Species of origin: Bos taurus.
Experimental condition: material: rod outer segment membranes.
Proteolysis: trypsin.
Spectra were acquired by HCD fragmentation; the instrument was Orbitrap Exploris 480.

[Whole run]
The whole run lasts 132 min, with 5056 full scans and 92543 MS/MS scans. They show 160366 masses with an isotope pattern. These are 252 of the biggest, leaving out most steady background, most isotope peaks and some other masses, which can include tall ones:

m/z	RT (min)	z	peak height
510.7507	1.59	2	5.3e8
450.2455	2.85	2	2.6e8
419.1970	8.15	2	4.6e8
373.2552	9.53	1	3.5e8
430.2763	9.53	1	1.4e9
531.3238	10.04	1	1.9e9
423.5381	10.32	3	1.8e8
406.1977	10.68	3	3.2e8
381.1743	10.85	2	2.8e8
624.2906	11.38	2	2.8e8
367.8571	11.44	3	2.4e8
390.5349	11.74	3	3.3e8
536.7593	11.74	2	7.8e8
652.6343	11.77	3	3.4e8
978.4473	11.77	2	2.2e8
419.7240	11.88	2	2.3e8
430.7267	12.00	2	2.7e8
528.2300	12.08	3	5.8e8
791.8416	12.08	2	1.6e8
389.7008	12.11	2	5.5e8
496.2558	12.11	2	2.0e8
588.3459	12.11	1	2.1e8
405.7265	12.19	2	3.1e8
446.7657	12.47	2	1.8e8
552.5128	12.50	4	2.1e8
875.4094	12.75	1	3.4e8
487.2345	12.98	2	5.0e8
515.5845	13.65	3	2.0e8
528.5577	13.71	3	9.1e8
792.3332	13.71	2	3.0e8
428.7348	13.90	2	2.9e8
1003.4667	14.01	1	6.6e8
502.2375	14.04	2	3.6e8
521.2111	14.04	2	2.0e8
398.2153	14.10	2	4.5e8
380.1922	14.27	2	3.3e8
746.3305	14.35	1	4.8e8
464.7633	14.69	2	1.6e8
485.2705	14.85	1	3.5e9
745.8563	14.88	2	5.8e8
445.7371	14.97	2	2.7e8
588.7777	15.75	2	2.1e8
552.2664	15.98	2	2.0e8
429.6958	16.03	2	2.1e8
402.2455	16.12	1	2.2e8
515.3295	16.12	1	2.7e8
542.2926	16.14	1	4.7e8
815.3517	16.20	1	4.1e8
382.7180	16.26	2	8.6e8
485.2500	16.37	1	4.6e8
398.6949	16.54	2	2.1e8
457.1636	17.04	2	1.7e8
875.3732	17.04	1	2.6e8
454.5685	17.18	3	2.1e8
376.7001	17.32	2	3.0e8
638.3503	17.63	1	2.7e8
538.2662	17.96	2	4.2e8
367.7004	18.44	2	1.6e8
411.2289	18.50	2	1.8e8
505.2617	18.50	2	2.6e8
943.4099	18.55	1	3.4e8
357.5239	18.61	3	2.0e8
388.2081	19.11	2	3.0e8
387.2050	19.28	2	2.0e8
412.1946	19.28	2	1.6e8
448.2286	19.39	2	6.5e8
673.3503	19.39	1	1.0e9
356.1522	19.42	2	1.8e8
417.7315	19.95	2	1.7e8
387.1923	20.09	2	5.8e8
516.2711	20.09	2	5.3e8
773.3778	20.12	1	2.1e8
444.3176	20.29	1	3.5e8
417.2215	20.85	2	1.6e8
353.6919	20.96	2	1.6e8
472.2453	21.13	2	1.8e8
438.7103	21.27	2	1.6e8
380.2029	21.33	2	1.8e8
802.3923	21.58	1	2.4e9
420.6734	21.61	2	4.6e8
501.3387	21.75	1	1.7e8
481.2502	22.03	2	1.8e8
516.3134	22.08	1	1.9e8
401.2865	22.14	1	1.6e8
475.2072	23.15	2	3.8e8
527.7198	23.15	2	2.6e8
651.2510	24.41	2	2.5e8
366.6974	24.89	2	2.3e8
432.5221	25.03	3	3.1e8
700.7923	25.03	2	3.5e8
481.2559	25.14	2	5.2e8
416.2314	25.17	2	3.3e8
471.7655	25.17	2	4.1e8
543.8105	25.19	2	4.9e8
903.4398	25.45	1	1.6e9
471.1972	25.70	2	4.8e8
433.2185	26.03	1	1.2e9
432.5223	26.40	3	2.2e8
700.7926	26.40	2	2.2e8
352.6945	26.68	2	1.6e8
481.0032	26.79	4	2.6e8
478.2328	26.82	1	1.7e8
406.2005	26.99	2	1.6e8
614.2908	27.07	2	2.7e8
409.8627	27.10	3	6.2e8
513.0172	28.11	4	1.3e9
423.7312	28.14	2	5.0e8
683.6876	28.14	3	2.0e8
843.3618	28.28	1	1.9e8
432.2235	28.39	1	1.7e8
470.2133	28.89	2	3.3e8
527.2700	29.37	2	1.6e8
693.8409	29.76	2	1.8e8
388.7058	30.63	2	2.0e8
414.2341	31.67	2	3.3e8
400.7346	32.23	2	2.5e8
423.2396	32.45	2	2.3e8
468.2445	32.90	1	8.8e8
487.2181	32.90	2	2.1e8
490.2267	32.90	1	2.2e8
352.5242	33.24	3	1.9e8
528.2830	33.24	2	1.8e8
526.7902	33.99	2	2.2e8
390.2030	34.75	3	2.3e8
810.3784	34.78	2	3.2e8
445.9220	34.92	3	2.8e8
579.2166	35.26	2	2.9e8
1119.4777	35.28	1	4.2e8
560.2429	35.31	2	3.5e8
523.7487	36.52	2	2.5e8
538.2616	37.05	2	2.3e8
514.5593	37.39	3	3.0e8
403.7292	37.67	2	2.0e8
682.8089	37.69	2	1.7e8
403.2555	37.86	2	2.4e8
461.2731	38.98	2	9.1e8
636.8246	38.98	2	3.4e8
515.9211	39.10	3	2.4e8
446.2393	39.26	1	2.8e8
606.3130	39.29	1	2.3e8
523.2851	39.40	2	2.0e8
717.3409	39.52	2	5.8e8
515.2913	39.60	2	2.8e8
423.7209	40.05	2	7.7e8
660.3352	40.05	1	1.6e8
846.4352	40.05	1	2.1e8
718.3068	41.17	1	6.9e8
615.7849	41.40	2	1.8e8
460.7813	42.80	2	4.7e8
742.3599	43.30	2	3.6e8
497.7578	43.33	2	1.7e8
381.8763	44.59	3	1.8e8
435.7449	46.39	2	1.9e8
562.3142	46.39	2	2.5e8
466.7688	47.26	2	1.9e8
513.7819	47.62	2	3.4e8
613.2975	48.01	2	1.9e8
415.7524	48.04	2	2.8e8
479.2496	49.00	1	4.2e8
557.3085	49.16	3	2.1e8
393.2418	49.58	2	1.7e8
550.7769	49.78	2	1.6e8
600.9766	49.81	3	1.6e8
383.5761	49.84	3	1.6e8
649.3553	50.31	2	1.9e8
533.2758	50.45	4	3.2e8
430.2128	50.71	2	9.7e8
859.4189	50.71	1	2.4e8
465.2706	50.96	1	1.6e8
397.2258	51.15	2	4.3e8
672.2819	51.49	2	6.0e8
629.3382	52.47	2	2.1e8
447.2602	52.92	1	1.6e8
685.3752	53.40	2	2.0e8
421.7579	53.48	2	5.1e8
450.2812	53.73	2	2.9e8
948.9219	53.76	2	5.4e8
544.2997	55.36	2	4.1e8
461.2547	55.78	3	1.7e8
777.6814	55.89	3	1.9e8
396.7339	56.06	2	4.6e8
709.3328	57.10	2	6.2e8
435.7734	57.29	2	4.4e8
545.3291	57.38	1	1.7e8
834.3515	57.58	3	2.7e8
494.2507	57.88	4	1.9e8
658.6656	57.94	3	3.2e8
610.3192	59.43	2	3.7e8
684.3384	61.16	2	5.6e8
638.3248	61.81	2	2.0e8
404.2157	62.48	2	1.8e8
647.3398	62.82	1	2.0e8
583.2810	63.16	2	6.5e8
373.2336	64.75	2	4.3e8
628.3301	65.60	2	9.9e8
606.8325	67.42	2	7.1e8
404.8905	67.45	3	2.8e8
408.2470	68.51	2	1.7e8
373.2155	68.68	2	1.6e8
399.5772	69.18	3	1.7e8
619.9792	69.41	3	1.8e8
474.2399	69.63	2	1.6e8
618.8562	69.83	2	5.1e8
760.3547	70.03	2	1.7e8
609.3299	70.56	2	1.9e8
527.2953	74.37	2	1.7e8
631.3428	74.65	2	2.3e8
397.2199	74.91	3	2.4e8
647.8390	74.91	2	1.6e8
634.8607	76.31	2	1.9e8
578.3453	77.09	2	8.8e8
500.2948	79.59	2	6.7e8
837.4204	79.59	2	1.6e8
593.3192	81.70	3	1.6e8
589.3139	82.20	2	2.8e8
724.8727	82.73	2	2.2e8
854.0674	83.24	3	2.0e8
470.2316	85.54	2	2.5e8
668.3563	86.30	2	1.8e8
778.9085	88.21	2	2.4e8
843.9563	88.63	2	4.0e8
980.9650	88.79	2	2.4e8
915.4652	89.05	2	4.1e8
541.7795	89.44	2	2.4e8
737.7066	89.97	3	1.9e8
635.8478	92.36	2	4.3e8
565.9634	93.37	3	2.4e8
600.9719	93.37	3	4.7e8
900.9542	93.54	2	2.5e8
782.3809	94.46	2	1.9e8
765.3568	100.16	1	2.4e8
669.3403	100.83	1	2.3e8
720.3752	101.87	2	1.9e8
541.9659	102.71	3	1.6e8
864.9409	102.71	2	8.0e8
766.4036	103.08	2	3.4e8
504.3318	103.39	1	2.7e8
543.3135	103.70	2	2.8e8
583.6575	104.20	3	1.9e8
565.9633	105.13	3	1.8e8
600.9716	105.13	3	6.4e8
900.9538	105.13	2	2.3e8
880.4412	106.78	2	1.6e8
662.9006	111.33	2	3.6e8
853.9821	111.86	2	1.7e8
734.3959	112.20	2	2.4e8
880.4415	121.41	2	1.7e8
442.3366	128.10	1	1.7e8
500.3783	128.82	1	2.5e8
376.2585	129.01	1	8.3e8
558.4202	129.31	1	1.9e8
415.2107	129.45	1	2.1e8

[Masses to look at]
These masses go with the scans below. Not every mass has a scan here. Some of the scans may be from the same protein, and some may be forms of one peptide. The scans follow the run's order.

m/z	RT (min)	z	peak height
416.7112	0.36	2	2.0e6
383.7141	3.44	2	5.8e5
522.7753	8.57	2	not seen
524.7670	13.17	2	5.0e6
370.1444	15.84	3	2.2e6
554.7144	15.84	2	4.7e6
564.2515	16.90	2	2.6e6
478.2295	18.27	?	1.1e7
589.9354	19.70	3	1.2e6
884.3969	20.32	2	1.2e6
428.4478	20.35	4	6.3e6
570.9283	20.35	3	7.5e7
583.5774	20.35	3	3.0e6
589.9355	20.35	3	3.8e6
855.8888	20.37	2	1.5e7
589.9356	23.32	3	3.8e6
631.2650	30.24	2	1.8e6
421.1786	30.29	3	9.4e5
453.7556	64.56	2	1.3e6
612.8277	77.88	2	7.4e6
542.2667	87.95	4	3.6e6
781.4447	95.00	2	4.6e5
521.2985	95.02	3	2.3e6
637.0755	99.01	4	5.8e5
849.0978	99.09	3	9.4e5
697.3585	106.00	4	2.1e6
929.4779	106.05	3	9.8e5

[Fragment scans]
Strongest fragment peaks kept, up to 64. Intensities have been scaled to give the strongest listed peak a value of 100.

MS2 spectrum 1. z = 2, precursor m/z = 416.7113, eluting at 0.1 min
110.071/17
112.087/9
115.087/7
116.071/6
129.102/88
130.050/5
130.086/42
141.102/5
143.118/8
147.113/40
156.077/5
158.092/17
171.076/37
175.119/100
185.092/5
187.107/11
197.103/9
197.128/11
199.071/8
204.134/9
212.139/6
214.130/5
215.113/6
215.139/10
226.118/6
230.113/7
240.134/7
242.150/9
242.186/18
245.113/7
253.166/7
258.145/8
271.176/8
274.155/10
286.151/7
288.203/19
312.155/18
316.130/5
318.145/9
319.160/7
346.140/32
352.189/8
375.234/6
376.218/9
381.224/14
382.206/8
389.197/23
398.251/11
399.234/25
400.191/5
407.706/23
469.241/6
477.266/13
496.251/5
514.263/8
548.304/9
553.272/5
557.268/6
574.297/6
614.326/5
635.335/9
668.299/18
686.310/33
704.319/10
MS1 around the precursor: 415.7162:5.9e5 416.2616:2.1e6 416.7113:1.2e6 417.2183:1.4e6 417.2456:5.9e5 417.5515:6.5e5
Leading candidate: KEQQDGK, moderate, 70% / none of these, very weak, 30%
Peak labels: 147.113 y1 +K | 204.134 y2 +G | 319.160 y3 +D | 704.319 y6 +EQQ | 258.145 b2 +KE | 514.263 b4 +QQ | 686.310 b6 +DG | 129.102 y1-H2O | 130.086 y1-NH3 | 187.107 y2-NH3 | 557.268 y5-H2O | 240.134 b2-H2O | 496.251 b4-H2O | 668.299 b6-H2O | 407.706 prec-H2O++

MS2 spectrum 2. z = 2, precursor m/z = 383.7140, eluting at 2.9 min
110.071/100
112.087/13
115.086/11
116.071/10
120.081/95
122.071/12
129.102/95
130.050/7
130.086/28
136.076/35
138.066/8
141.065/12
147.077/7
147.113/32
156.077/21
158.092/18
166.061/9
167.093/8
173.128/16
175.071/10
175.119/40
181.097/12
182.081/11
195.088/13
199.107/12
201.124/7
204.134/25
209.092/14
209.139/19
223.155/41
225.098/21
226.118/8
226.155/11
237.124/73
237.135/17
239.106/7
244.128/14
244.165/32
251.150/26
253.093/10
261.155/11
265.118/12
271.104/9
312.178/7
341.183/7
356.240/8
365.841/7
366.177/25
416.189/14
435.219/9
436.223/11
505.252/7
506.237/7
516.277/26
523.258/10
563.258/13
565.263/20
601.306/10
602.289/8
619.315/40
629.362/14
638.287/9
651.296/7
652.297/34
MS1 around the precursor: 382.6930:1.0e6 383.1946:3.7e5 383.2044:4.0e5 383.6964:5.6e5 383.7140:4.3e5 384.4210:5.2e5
Leading candidate: HIASNPK, strong, 90%
Peak labels: 147.113 y1 +K | 244.165 y2 +P | 516.277 y5 +ASN | 629.362 y6 +I | 251.150 b2 +HI | 523.258 b5 +ASN | 129.102 y1-H2O | 130.086 y1-NH3 | 226.155 y2-H2O | 341.183 y3-NH3 | 505.252 b5-H2O | 506.237 b5-NH3 | 223.155 a2 | 110.071 immonium H

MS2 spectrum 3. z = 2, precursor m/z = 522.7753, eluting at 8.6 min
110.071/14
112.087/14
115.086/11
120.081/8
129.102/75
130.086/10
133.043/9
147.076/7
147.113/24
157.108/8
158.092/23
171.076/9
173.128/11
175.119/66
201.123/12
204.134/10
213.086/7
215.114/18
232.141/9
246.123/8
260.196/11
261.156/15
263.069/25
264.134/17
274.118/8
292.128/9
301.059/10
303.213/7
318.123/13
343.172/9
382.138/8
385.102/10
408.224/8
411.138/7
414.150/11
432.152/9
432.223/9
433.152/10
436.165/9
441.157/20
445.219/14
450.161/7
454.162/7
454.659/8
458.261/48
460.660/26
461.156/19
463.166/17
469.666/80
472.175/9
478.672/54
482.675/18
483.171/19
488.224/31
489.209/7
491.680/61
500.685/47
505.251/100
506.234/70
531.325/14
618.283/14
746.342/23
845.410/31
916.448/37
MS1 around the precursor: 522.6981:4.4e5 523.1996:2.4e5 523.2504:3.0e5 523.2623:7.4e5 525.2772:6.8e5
Leading candidate: KAVQADQER, very strong, 99%
Peak labels: 175.119 y1 +R | 432.223 y3 +QE | 618.283 y5 +AD | 746.342 y6 +Q | 845.410 y7 +V | 916.448 y8 +A | 157.108 y1-H2O | 158.092 y1-NH3 | 112.087 immonium R-NH3

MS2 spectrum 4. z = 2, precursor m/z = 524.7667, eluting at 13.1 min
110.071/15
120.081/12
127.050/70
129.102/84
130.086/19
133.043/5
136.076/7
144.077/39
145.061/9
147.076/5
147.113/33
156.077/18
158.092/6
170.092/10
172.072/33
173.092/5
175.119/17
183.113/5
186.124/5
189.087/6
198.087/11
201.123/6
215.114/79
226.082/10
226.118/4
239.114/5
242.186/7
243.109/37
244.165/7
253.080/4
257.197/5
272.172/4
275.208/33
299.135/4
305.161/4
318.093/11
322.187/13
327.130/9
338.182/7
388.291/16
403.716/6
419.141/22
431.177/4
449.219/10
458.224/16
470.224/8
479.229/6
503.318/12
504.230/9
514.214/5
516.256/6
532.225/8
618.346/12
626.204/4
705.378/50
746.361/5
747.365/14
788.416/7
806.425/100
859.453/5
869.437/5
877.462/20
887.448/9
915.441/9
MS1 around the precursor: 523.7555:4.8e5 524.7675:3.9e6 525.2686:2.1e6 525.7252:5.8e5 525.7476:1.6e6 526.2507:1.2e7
Leading candidate: (+57.02)-NATSDDIKK, strong, 85% / none of these, very weak, 15%
Peak labels: 147.113 y1 +K | 275.208 y2 +K | 388.291 y3 +I | 503.318 y4 +D | 618.346 y5 +D | 705.378 y6 +S | 806.425 y7 +T | 403.716 y7++ | 877.462 y8 +A | 172.072 b1 +(+57.02)-N | 243.109 b2 +A | 129.102 y1-H2O | 130.086 y1-NH3 | 257.197 y2-H2O | 788.416 y7-H2O | 859.453 y8-H2O | 226.082 b2-NH3 | 327.130 b3-NH3 | 144.077 a1 | 215.114 a2 | 516.256 prec-NH3++ | 173.092 int AT | 189.087 int TS | 242.186 int IK | 318.093 int SDD | 419.141 int TSDD | 431.177 int SDDI

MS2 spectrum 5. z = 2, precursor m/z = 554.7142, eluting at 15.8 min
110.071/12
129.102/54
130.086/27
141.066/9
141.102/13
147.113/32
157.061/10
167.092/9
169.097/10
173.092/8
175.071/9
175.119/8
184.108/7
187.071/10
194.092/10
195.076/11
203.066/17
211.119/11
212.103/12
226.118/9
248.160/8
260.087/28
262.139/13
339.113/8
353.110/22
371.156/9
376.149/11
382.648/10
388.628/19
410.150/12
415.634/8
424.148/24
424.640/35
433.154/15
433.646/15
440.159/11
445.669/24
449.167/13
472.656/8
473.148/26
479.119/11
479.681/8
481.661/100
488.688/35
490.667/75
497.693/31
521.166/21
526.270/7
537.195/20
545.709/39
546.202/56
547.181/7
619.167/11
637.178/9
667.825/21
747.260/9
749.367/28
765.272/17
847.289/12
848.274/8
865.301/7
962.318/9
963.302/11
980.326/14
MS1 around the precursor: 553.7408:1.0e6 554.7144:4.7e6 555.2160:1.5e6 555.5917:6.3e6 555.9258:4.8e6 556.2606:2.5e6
Leading candidate: NPDNPEAADK + a calcium ion in place of two protons (+37.947 Da) (site open), strong, 90%
Peak labels: 147.113 y1 +K | 262.139 y2 +D | 449.167 y8++ | 497.693 y9++ +P | 212.103 b2 +NP | 479.119 b4 +D(+37.95)N | 847.289 b8 | 962.318 b9 +D | 129.102 y1-H2O | 130.086 y1-NH3 | 440.159 y8-H2O++ | 488.688 y9-H2O++ | 194.092 b2-H2O | 195.076 b2-NH3 | 184.108 a2 | 545.709 prec-H2O++ | 546.202 prec-NH3++

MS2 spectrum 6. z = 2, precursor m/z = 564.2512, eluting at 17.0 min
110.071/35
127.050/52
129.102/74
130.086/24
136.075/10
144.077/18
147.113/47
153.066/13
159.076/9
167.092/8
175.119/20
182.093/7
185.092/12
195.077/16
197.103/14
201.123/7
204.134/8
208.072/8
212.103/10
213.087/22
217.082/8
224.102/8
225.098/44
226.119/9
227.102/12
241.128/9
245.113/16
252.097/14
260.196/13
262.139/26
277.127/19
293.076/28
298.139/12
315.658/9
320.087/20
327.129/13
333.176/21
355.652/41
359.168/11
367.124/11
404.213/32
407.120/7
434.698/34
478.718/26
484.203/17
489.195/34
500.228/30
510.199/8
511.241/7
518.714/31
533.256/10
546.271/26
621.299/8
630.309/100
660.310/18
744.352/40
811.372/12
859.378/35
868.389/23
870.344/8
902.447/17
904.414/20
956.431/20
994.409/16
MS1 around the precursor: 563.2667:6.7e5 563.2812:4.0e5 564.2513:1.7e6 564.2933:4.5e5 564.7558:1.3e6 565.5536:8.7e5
Leading candidate: unknown

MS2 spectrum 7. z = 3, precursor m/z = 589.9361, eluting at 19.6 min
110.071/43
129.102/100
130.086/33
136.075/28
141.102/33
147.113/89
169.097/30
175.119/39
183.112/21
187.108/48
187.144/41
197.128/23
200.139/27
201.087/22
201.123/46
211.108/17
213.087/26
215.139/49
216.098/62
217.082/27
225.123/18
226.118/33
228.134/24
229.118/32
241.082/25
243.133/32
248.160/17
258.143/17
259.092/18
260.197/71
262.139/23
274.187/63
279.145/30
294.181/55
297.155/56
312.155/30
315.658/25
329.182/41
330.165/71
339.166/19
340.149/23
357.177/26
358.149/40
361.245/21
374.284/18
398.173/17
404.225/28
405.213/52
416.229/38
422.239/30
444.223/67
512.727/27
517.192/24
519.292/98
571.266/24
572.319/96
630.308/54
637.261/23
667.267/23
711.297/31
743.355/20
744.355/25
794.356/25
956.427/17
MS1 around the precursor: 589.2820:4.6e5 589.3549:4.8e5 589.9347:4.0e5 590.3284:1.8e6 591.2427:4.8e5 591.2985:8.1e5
Leading candidate: (+57.02)-YHPDKNPDNPEAADK, very weak, 30% / YH(+57.02)PDKNPDNPEAADK, very weak, 10% / none of these, weak, 60%
Peak labels (first sequence): 147.113 y1 +K | 262.139 y2 +D | 630.308 y6 | 315.658 y6++ | 744.355 y7 +N | 956.427 y9 +PD | 358.149 b2 +(+57.02)-YH | 512.727 b8++ | 129.102 y1-H2O | 130.086 y1-NH3 | 794.356 b6-H2O | 398.173 b6-NH3++ | 110.071 immonium H | 136.075 immonium Y

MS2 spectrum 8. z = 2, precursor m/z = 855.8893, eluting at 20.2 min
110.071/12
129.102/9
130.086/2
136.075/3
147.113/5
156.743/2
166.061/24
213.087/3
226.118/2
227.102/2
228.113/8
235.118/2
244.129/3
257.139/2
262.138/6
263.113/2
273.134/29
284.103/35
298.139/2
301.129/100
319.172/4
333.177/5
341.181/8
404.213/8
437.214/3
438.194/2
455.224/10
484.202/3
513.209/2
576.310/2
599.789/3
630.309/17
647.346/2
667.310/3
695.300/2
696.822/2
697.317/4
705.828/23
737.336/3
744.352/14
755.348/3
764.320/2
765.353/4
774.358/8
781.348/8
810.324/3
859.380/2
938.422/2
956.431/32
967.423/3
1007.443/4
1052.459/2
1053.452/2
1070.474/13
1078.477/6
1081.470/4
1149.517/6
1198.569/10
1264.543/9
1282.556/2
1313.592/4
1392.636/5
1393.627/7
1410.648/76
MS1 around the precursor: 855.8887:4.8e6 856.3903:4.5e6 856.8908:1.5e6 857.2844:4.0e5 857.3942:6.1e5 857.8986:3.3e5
Compared with scan 5, the neutral mass is about 602.35 Da heavier. Recurring here: that scan's y1 and y2. Shifted by that mass: that scan's b4 to 1081.470 (b9 here).
Leading candidate: YHPDKNPDNPEAADK, very strong, 99%
Peak labels: 147.113 y1 +K | 262.138 y2 +D | 333.177 y3 +A | 404.213 y4 +A | 630.309 y6 +PE | 744.352 y7 +N | 859.380 y8 +D | 956.431 y9 +P | 1070.474 y10 +N | 1198.569 y11 +K | 599.789 y11++ | 1313.592 y12 +D | 1410.648 y13 +P | 705.828 y13++ | 774.358 y14++ +H | 301.129 b2 +YH | 513.209 b4 +PD | 755.348 b6 +KN | 967.423 b8 +PD | 1081.470 b9 +N | 129.102 y1-H2O | 130.086 y1-NH3 | 244.129 y2-H2O | 938.422 y9-H2O | 1052.459 y10-H2O | 1053.452 y10-NH3 | 1392.636 y13-H2O | 1393.627 y13-NH3 | 696.822 y13-H2O++ | 697.317 y13-NH3++ | 765.353 y14-H2O++ | 737.336 b6-H2O | 273.134 a2 | 213.087 int PD | 227.102 int PE | 235.118 int HP | 298.139 int PEA | 341.181 int PDK | 455.224 int PDKN | 484.202 int PEAAD | 110.071 immonium H | 136.075 immonium Y

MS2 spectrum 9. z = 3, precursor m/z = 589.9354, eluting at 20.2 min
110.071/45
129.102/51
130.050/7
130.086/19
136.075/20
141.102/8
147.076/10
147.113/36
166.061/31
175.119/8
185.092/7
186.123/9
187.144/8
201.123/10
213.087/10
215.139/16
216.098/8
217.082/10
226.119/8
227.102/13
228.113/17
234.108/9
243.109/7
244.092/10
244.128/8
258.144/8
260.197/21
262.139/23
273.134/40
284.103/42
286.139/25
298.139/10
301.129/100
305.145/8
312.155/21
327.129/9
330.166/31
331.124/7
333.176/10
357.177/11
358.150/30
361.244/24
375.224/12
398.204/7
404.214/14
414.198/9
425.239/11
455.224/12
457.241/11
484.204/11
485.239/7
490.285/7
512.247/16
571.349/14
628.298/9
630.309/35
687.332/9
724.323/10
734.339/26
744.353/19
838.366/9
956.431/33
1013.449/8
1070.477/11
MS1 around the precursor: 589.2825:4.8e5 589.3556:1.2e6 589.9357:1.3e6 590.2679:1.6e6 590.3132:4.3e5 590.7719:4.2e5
Against scan 8, this peptide measures about 57.02 Da heavier. Recurring here: scan 8's y1, y2, y3, y4, y6, y7, y9 and y10. Shifted by that mass, divided by the ion's charge: scan 8's y11++ to 628.298, y13++ to 734.339.
Leading candidate: YHPDK(+57.02)NPDNPEAADK, moderate, 75% / YHPD(+57.02)KNPDNPEAADK, very weak, 5% / none of these, very weak, 20%
Peak labels (first sequence): 147.113 y1 +K | 262.139 y2 +D | 333.176 y3 +A | 404.214 y4 +A | 630.309 y6 +PE | 744.353 y7 +N | 956.431 y9 +PD | 1070.477 y10 +N | 628.298 y11++ +K(+57.02) | 734.339 y13++ +PD | 301.129 b2 +YH | 129.102 y1-H2O | 130.086 y1-NH3 | 244.128 y2-H2O | 273.134 a2 | 185.092 int PD-CO | 213.087 int PD | 227.102 int PE | 298.139 int PEA | 327.129 int NPD | 398.204 int PDK(+57.02) | 484.204 int PEAAD | 512.247 int PDK(+57.02)N | 724.323 int PDK(+57.02)NPD | 110.071 immonium H | 136.075 immonium Y

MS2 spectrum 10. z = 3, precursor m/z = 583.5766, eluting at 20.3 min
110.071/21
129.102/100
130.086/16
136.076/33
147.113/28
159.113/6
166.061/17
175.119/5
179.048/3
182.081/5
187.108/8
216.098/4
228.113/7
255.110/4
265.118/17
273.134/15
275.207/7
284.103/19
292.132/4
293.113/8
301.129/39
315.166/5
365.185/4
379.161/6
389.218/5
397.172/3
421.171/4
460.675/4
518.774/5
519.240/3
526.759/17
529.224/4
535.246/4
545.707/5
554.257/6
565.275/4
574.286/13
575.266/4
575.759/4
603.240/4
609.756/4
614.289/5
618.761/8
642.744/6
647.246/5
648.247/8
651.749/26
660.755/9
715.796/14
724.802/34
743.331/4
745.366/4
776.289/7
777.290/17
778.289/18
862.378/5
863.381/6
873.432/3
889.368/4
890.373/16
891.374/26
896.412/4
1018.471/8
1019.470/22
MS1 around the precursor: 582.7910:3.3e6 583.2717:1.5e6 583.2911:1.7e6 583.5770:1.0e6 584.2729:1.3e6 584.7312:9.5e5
Leading candidate: YHPDKNPDNPEAADK with a calcium ion in place of two protons (+37.947 Da) (unlocalised), weak, 40% / none of these, weak, 60%
Peak labels: 147.113 y1 +K | 618.761 y11++ | 724.802 y13++ +PD | 529.224 y14+++ +H | 301.129 b2 +YH | 129.102 y1-H2O | 130.086 y1-NH3 | 315.166 y3-H2O | 545.707 y10-H2O++ | 609.756 y11-H2O++ | 715.796 y13-H2O++ | 273.134 a2 | 110.071 immonium H | 136.076 immonium Y

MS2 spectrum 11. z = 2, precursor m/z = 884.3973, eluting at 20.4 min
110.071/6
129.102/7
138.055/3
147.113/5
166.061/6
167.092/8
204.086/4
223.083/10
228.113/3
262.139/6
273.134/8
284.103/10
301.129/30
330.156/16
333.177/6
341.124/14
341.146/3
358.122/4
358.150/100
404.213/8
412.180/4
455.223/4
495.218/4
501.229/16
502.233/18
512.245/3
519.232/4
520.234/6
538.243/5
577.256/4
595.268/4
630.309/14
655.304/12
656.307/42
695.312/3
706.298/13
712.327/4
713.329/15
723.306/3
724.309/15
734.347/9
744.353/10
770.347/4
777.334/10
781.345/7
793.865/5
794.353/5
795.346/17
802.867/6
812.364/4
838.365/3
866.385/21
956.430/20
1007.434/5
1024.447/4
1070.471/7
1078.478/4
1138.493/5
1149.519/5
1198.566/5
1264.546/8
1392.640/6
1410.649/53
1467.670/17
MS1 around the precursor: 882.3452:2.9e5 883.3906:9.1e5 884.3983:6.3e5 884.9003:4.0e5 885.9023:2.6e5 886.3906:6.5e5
Leading candidate: no peptide assigned

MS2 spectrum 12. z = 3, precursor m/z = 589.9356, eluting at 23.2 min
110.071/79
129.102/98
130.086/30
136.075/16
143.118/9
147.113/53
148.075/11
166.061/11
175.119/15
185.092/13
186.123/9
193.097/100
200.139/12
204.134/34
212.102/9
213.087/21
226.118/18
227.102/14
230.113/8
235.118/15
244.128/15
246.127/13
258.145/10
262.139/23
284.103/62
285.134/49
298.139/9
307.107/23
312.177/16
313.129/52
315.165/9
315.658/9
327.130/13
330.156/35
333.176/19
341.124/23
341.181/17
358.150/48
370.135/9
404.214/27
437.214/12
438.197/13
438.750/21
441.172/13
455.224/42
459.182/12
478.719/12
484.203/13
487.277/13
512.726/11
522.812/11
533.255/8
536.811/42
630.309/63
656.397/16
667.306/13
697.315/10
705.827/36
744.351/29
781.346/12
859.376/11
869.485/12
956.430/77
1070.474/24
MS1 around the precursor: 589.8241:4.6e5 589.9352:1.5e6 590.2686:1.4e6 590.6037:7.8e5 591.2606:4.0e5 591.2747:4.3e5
Leading candidate: YH(+57.02)PDKNPDNPEAADK, weak, 45% / (+57.02)-YHPDKNPDNPEAADK, very weak, 25% / none of these, very weak, 30%
Peak labels (first sequence): 147.113 y1 +K | 262.139 y2 +D | 333.176 y3 +A | 404.214 y4 +A | 533.255 y5 +E | 630.309 y6 +P | 315.658 y6++ | 744.351 y7 +N | 859.376 y8 +D | 956.430 y9 +P | 478.719 y9++ | 1070.474 y10 +N | 705.827 y13++ +PDK | 358.150 b2 +YH(+57.02) | 512.726 b8++ | 129.102 y1-H2O | 130.086 y1-NH3 | 244.128 y2-H2O | 315.165 y3-H2O | 697.315 y13-NH3++ | 330.156 a2 | 185.092 int PD-CO | 212.102 int NP | 213.087 int PD | 227.102 int PE | 298.139 int PEA | 327.130 int NPD | 341.181 int PDK | 441.172 int NPDN | 455.224 int PDKN | 484.203 int PEAAD | 667.306 int PDKNPD | 110.071 immonium H | 136.075 immonium Y

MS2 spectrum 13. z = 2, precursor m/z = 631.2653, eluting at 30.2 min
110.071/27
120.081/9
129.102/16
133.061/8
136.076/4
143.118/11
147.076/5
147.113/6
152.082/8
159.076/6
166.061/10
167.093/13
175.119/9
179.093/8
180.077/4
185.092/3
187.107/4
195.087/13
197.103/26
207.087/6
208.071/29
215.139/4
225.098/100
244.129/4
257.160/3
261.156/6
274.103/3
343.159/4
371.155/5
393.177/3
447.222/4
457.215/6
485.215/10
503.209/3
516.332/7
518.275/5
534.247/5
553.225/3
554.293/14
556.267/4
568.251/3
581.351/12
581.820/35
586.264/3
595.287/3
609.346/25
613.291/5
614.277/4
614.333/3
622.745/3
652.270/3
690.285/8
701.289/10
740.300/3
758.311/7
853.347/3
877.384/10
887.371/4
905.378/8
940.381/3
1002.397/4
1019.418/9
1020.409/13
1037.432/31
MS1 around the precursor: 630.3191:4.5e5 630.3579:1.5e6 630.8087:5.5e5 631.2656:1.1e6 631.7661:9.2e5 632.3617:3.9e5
Leading candidate: SHPSYHTDGFN, very strong, 99%
Peak labels: 133.061 y1 +N | 553.225 y5 | 690.285 y6 +H | 853.347 y7 +Y | 940.381 y8 +S | 1037.432 y9 +P | 225.098 b2 +SH | 1019.418 y9-H2O | 1020.409 y9-NH3 | 207.087 b2-H2O | 197.103 a2 | 185.092 int PS | 274.103 int TDG | 485.215 int HPSY | 586.264 int PSYHT | 701.289 int PSYHTD | 110.071 immonium H | 120.081 immonium F | 136.076 immonium Y

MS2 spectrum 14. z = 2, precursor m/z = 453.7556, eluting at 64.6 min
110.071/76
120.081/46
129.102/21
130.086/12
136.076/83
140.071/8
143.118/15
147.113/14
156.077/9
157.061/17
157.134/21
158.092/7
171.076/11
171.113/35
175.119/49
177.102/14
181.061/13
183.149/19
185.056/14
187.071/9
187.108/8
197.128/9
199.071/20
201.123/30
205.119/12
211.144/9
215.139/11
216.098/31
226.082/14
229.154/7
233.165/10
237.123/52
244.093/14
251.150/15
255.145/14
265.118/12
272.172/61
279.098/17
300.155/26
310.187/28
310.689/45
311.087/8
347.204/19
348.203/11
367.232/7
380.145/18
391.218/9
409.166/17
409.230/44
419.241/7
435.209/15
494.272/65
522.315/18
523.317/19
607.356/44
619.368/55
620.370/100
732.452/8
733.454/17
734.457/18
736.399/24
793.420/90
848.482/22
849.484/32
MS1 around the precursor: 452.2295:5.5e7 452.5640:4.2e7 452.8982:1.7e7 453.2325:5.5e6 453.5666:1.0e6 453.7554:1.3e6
Leading candidate: LGEIFATR, very strong, 99%
Peak labels: 175.119 y1 +R | 347.204 y3 +AT | 494.272 y4 +F | 607.356 y5 +I | 736.399 y6 +E | 793.420 y7 +G | 171.113 b2 +LG | 300.155 b3 +E | 158.092 y1-NH3 | 143.118 a2 | 120.081 immonium F

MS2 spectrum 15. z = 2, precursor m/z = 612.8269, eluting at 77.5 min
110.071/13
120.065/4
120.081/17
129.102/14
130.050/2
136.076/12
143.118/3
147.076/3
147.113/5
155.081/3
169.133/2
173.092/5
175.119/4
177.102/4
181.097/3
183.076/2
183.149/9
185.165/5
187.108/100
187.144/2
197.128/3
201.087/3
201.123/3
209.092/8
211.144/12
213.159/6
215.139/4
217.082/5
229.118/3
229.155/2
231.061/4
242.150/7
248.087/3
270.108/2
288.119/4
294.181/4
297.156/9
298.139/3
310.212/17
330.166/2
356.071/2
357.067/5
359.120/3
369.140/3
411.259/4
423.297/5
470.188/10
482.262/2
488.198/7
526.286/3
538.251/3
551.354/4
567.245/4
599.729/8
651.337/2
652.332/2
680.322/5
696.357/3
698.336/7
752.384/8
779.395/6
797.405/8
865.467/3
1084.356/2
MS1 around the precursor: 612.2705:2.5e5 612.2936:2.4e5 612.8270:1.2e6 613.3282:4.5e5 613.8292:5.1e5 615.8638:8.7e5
Leading candidate: EAADTPIVIQPA, strong, 90%
Peak labels: 187.108 y2 +PA | 201.087 b2 +EA | 488.198 b5 +ADT | 698.336 b7 +PI | 797.405 b8 +V | 297.156 y3-H2O | 298.139 y3-NH3 | 183.076 b2-H2O | 369.140 b4-H2O | 470.188 b5-H2O | 567.245 b6-H2O | 680.322 b7-H2O | 779.395 b8-H2O | 173.092 a2 | 270.108 int ADT-H2O | 288.119 int ADT | 310.212 int PIV | 411.259 int TPIV | 423.297 int PIVI | 551.354 int PIVIQ

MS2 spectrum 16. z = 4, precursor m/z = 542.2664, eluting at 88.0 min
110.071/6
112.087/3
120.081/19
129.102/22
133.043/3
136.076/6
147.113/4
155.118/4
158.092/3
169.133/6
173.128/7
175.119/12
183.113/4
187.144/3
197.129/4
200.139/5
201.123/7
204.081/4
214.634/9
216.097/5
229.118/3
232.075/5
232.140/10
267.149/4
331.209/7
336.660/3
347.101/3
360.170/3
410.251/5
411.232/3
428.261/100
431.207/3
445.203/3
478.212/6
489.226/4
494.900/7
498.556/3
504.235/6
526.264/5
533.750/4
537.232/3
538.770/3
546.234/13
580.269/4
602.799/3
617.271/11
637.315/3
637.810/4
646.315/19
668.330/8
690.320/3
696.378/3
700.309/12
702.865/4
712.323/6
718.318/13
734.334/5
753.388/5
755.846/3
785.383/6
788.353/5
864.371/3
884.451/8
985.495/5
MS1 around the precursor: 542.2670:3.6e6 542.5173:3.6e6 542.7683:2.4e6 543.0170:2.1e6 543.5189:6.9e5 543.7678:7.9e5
Leading candidate: not identified

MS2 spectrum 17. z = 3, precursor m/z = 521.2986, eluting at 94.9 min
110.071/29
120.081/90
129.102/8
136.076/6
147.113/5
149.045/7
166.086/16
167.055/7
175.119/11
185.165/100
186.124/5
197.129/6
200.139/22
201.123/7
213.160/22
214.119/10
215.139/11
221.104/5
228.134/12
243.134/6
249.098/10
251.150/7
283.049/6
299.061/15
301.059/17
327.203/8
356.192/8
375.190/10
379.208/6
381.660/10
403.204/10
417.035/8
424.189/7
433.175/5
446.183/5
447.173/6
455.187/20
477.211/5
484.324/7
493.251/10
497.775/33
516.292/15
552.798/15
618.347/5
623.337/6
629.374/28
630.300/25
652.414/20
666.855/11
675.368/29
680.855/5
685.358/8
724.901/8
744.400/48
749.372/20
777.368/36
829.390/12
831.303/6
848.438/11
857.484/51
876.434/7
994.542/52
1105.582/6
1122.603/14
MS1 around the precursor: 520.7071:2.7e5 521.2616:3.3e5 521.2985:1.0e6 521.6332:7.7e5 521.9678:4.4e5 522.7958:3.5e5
Leading candidate: LVNLQHLDLLNNR, very strong, 99%
Peak labels: 175.119 y1 +R | 403.204 y3 +NN | 516.292 y4 +L | 629.374 y5 +L | 744.400 y6 +D | 857.484 y7 +L | 994.542 y8 +H | 497.775 y8++ | 1122.603 y9 +Q | 618.347 y10++ +L | 675.368 y11++ +N | 724.901 y12++ +V | 213.160 b2 +LV | 327.203 b3 +N | 1105.582 y9-NH3 | 552.798 y9-H2O++ | 666.855 y11-NH3++ | 185.165 a2 | 186.124 int VN-CO | 200.139 int NL-CO | 214.119 int VN | 228.134 int NL | 251.150 int HL | 356.192 int NLQ | 379.208 int LQH | 493.251 int NLQH | 110.071 immonium H

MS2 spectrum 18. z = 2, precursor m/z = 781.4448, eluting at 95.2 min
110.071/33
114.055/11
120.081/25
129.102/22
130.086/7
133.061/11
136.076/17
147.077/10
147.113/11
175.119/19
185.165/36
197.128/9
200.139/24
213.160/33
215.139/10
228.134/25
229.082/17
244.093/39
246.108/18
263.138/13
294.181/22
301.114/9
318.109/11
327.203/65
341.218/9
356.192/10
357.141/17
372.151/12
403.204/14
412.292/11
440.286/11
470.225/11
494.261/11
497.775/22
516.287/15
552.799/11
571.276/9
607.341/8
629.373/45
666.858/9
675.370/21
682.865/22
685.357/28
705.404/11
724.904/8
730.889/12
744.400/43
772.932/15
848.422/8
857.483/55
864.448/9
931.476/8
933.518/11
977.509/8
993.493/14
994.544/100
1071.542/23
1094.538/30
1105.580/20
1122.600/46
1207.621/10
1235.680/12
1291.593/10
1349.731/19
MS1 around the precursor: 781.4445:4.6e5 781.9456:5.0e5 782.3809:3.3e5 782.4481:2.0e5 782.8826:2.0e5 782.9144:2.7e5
Same neutral mass as scan 17, at another charge and at about the same time. Recurring here: scan 17's y5, y6, y7, y8, y8++, y9, y11++ and y12++.
Leading candidate: LVNLQHLDLLNNR, very strong, 99%
Peak labels: 175.119 y1 +R | 403.204 y3 +NN | 516.287 y4 +L | 629.373 y5 +L | 744.400 y6 +D | 857.483 y7 +L | 994.544 y8 +H | 497.775 y8++ | 1122.600 y9 +Q | 1235.680 y10 +L | 1349.731 y11 +N | 675.370 y11++ | 724.904 y12++ +V | 213.160 b2 +LV | 327.203 b3 +N | 440.286 b4 +L | 705.404 b6 +QH | 933.518 b8 +LD | 977.509 y8-NH3 | 1105.580 y9-NH3 | 552.799 y9-H2O++ | 666.858 y11-NH3++ | 185.165 a2 | 412.292 a4 | 772.932 prec-NH3++ | 200.139 int NL-CO | 228.134 int NL | 341.218 int LLN | 356.192 int NLQ | 110.071 immonium H

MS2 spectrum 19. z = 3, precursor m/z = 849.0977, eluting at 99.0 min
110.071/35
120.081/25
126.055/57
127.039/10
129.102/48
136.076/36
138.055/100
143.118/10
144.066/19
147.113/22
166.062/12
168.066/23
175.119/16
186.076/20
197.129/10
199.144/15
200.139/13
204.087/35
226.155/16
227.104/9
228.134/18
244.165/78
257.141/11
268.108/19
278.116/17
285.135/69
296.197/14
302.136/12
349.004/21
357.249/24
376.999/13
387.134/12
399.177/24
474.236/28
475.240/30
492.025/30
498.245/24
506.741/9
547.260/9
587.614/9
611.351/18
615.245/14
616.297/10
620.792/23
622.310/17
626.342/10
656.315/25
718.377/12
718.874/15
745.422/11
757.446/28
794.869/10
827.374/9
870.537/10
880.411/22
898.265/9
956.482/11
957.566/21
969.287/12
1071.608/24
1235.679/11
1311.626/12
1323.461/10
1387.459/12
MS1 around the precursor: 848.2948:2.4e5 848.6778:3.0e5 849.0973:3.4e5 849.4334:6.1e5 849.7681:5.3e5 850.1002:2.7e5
Leading candidate: FHNVKPEC(+57.02)LDAYNSLTEAVLPK, very strong, 99%
Peak labels: 147.113 y1 +K | 244.165 y2 +P | 357.249 y3 +L | 757.446 y7 | 870.537 y8 +L | 957.566 y9 +S | 1071.608 y10 +N | 285.135 b2 +FH | 399.177 b3 +N | 498.245 b4 +V | 626.342 b5 +K | 506.741 b8++ +PEC(+57.02) | 620.792 b10++ +LD | 1311.626 b11 +A | 656.315 b11++ | 794.869 b13++ +YN | 129.102 y1-H2O | 226.155 y2-H2O | 257.141 a2 | 302.136 int TEA | 387.134 int PEC(+57.02) | 615.245 int PEC(+57.02)LD | 110.071 immonium H | 120.081 immonium F | 136.076 immonium Y

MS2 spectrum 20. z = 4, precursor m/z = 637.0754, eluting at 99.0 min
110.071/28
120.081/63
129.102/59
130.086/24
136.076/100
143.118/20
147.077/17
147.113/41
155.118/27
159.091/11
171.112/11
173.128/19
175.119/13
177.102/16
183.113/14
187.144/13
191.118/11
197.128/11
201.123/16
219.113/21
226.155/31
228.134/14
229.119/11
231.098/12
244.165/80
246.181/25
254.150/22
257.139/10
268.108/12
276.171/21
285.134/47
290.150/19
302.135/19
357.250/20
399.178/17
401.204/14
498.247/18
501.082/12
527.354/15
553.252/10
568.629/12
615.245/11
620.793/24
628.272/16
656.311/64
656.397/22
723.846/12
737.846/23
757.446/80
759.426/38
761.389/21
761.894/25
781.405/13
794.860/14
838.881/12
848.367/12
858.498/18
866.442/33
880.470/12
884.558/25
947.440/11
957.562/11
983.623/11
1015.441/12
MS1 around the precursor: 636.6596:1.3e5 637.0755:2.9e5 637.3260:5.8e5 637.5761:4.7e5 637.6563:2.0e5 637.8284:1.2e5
Same neutral mass as scan 19, in a different charge state and at about the same time. Recurring here: scan 19's b10++, b11++, b13++, y1, y2, y3, y7 and y9.
Leading candidate: FHNVKPEC(+57.02)LDAYNSLTEAVLPK, very strong, 99%
Peak labels: 147.113 y1 +K | 244.165 y2 +P | 357.250 y3 +L | 527.354 y5 +AV | 656.397 y6 +E | 757.446 y7 +T | 957.562 y9 +SL | 285.134 b2 +FH | 399.178 b3 +N | 498.247 b4 +V | 620.793 b10++ | 656.311 b11++ +A | 737.846 b12++ +Y | 794.860 b13++ +N | 129.102 y1-H2O | 130.086 y1-NH3 | 226.155 y2-H2O | 257.139 a2 | 143.118 int AV-CO | 171.112 int AV | 173.128 int SL-CO | 183.113 int SL-H2O | 201.123 int SL | 229.119 int LD | 231.098 int TE | 302.135 int TEA | 401.204 int TEAV | 615.245 int PEC(+57.02)LD | 110.071 immonium H | 120.081 immonium F | 136.076 immonium Y

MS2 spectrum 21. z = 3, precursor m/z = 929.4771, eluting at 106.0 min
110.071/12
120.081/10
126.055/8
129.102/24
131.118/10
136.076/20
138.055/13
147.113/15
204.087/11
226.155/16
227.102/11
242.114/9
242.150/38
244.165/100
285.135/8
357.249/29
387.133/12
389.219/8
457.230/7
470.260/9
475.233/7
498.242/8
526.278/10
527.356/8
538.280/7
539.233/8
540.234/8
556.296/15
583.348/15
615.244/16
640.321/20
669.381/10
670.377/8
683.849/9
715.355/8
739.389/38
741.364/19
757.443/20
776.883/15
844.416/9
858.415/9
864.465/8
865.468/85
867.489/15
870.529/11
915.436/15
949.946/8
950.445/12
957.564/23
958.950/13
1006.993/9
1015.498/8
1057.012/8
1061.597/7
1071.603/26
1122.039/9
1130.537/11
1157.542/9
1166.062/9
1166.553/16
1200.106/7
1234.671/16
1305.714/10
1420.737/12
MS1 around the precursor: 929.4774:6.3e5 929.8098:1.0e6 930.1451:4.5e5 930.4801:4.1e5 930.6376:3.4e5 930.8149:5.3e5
Compared with scan 20, this peptide measures about 241.14 Da heavier. The peaks in common include that scan's y1, y2, y3, y5, y7 and y9. Shifted by that mass, divided by the ion's charge: scan 20's b2 to 526.278 (b4 here), b3 to 640.321 (b5 here), b4 to 739.389 (b6 here), b10++ to 741.364 (b12++ here), b11++ to 776.883 (b13++ here).
Leading candidate: IQFHNVKPEC(+57.02)LDAYNSLTEAVLPK, very strong, 99%
Peak labels: 147.113 y1 +K | 244.165 y2 +P | 357.249 y3 +L | 527.356 y5 +AV | 757.443 y7 +TE | 870.529 y8 +L | 957.564 y9 +S | 1071.603 y10 +N | 1234.671 y11 +Y | 1305.714 y12 +A | 1420.737 y13 +D | 242.150 b2 +IQ | 389.219 b3 +F | 526.278 b4 +H | 640.321 b5 +N | 739.389 b6 +V | 867.489 b7 +K | 683.849 b11++ | 741.364 b12++ +D | 776.883 b13++ +A | 858.415 b14++ +Y | 915.436 b15++ +N | 958.950 b16++ +S | 1015.498 b17++ +L | 1130.537 b19++ +TE | 1166.062 b20++ +A | 129.102 y1-H2O | 226.155 y2-H2O | 949.946 b16-H2O++ | 950.445 b16-NH3++ | 1057.012 b18-H2O++ | 1157.542 b20-NH3++ | 227.102 int PE | 285.135 int FH | 387.133 int PEC(+57.02) | 615.244 int PEC(+57.02)LD | 110.071 immonium H | 120.081 immonium F | 136.076 immonium Y

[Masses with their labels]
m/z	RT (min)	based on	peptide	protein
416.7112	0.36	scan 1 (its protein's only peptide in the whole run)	KEQQDGK (uncertain)	MYO5B, if the peptide is right (rests on one peptide)
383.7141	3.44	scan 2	HIASNPK	EMC2
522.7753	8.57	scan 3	KAVQADQER	LRRC59
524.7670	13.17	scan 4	(+57.02)-NATSDDIKK	DNAJC5
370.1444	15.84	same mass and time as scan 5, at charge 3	NPDNPEAADK with a calcium ion in place of two protons (+37.947 Da); the site is not settled	DNAJC5
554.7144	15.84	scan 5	NPDNPEAADK plus a calcium ion in place of two protons (+37.947 Da), site not determined	DNAJC5
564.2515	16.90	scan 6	unassigned	-
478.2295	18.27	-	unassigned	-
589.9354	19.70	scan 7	(+57.02)-YHPDKNPDNPEAADK (only a guess)	DNAJC5, if the peptide is right
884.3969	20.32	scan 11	unassigned	-
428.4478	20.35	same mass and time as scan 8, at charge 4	YHPDKNPDNPEAADK	DNAJC5
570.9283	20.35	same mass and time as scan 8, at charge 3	YHPDKNPDNPEAADK	DNAJC5
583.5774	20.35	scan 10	YHPDKNPDNPEAADK plus a calcium ion in place of two protons (+37.947 Da), site not determined (only a guess)	DNAJC5, if the peptide is right
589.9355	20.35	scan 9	YHPDK(+57.02)NPDNPEAADK (site uncertain)	DNAJC5
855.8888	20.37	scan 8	YHPDKNPDNPEAADK	DNAJC5
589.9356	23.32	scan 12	YH(+57.02)PDKNPDNPEAADK (only a guess)	DNAJC5, if the peptide is right
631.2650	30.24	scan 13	SHPSYHTDGFN	DNAJC5
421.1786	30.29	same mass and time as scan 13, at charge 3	SHPSYHTDGFN	DNAJC5
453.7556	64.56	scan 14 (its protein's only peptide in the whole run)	LGEIFATR	TTYH2 (rests on one peptide)
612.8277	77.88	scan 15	EAADTPIVIQPA	DNAJC5
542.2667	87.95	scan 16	unassigned	-
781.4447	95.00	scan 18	LVNLQHLDLLNNR	LRRC59
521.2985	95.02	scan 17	LVNLQHLDLLNNR	LRRC59
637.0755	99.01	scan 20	FHNVKPEC(+57.02)LDAYNSLTEAVLPK	NIPSNAP1
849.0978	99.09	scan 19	FHNVKPEC(+57.02)LDAYNSLTEAVLPK	NIPSNAP1
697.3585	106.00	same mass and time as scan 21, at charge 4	IQFHNVKPEC(+57.02)LDAYNSLTEAVLPK	NIPSNAP1
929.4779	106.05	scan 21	IQFHNVKPEC(+57.02)LDAYNSLTEAVLPK	NIPSNAP1

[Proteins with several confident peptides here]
- Scans 3, 17 and 18: 2 peptides of Leucine-rich repeat-containing protein 59 (LRRC59, Q5E9X4). These scans cover residues 84-96 and 149-157 of its 306 residues.
- Scans 4, 5, 8, 9, 13 and 15: 5 peptides of DnaJ homolog subfamily C member 5 (DNAJC5, Q29455). These scans cover residues 25-33, 42-56, 165-176 and 188-198 of its 198 residues. Scans 7, 10 and 12 may belong here too.
- Scans 19, 20 and 21: 2 peptides of Nipsnap homolog 1 (NIPSNAP1, A0A3Q1N363). These scans cover residues 154-177 of its 364 residues.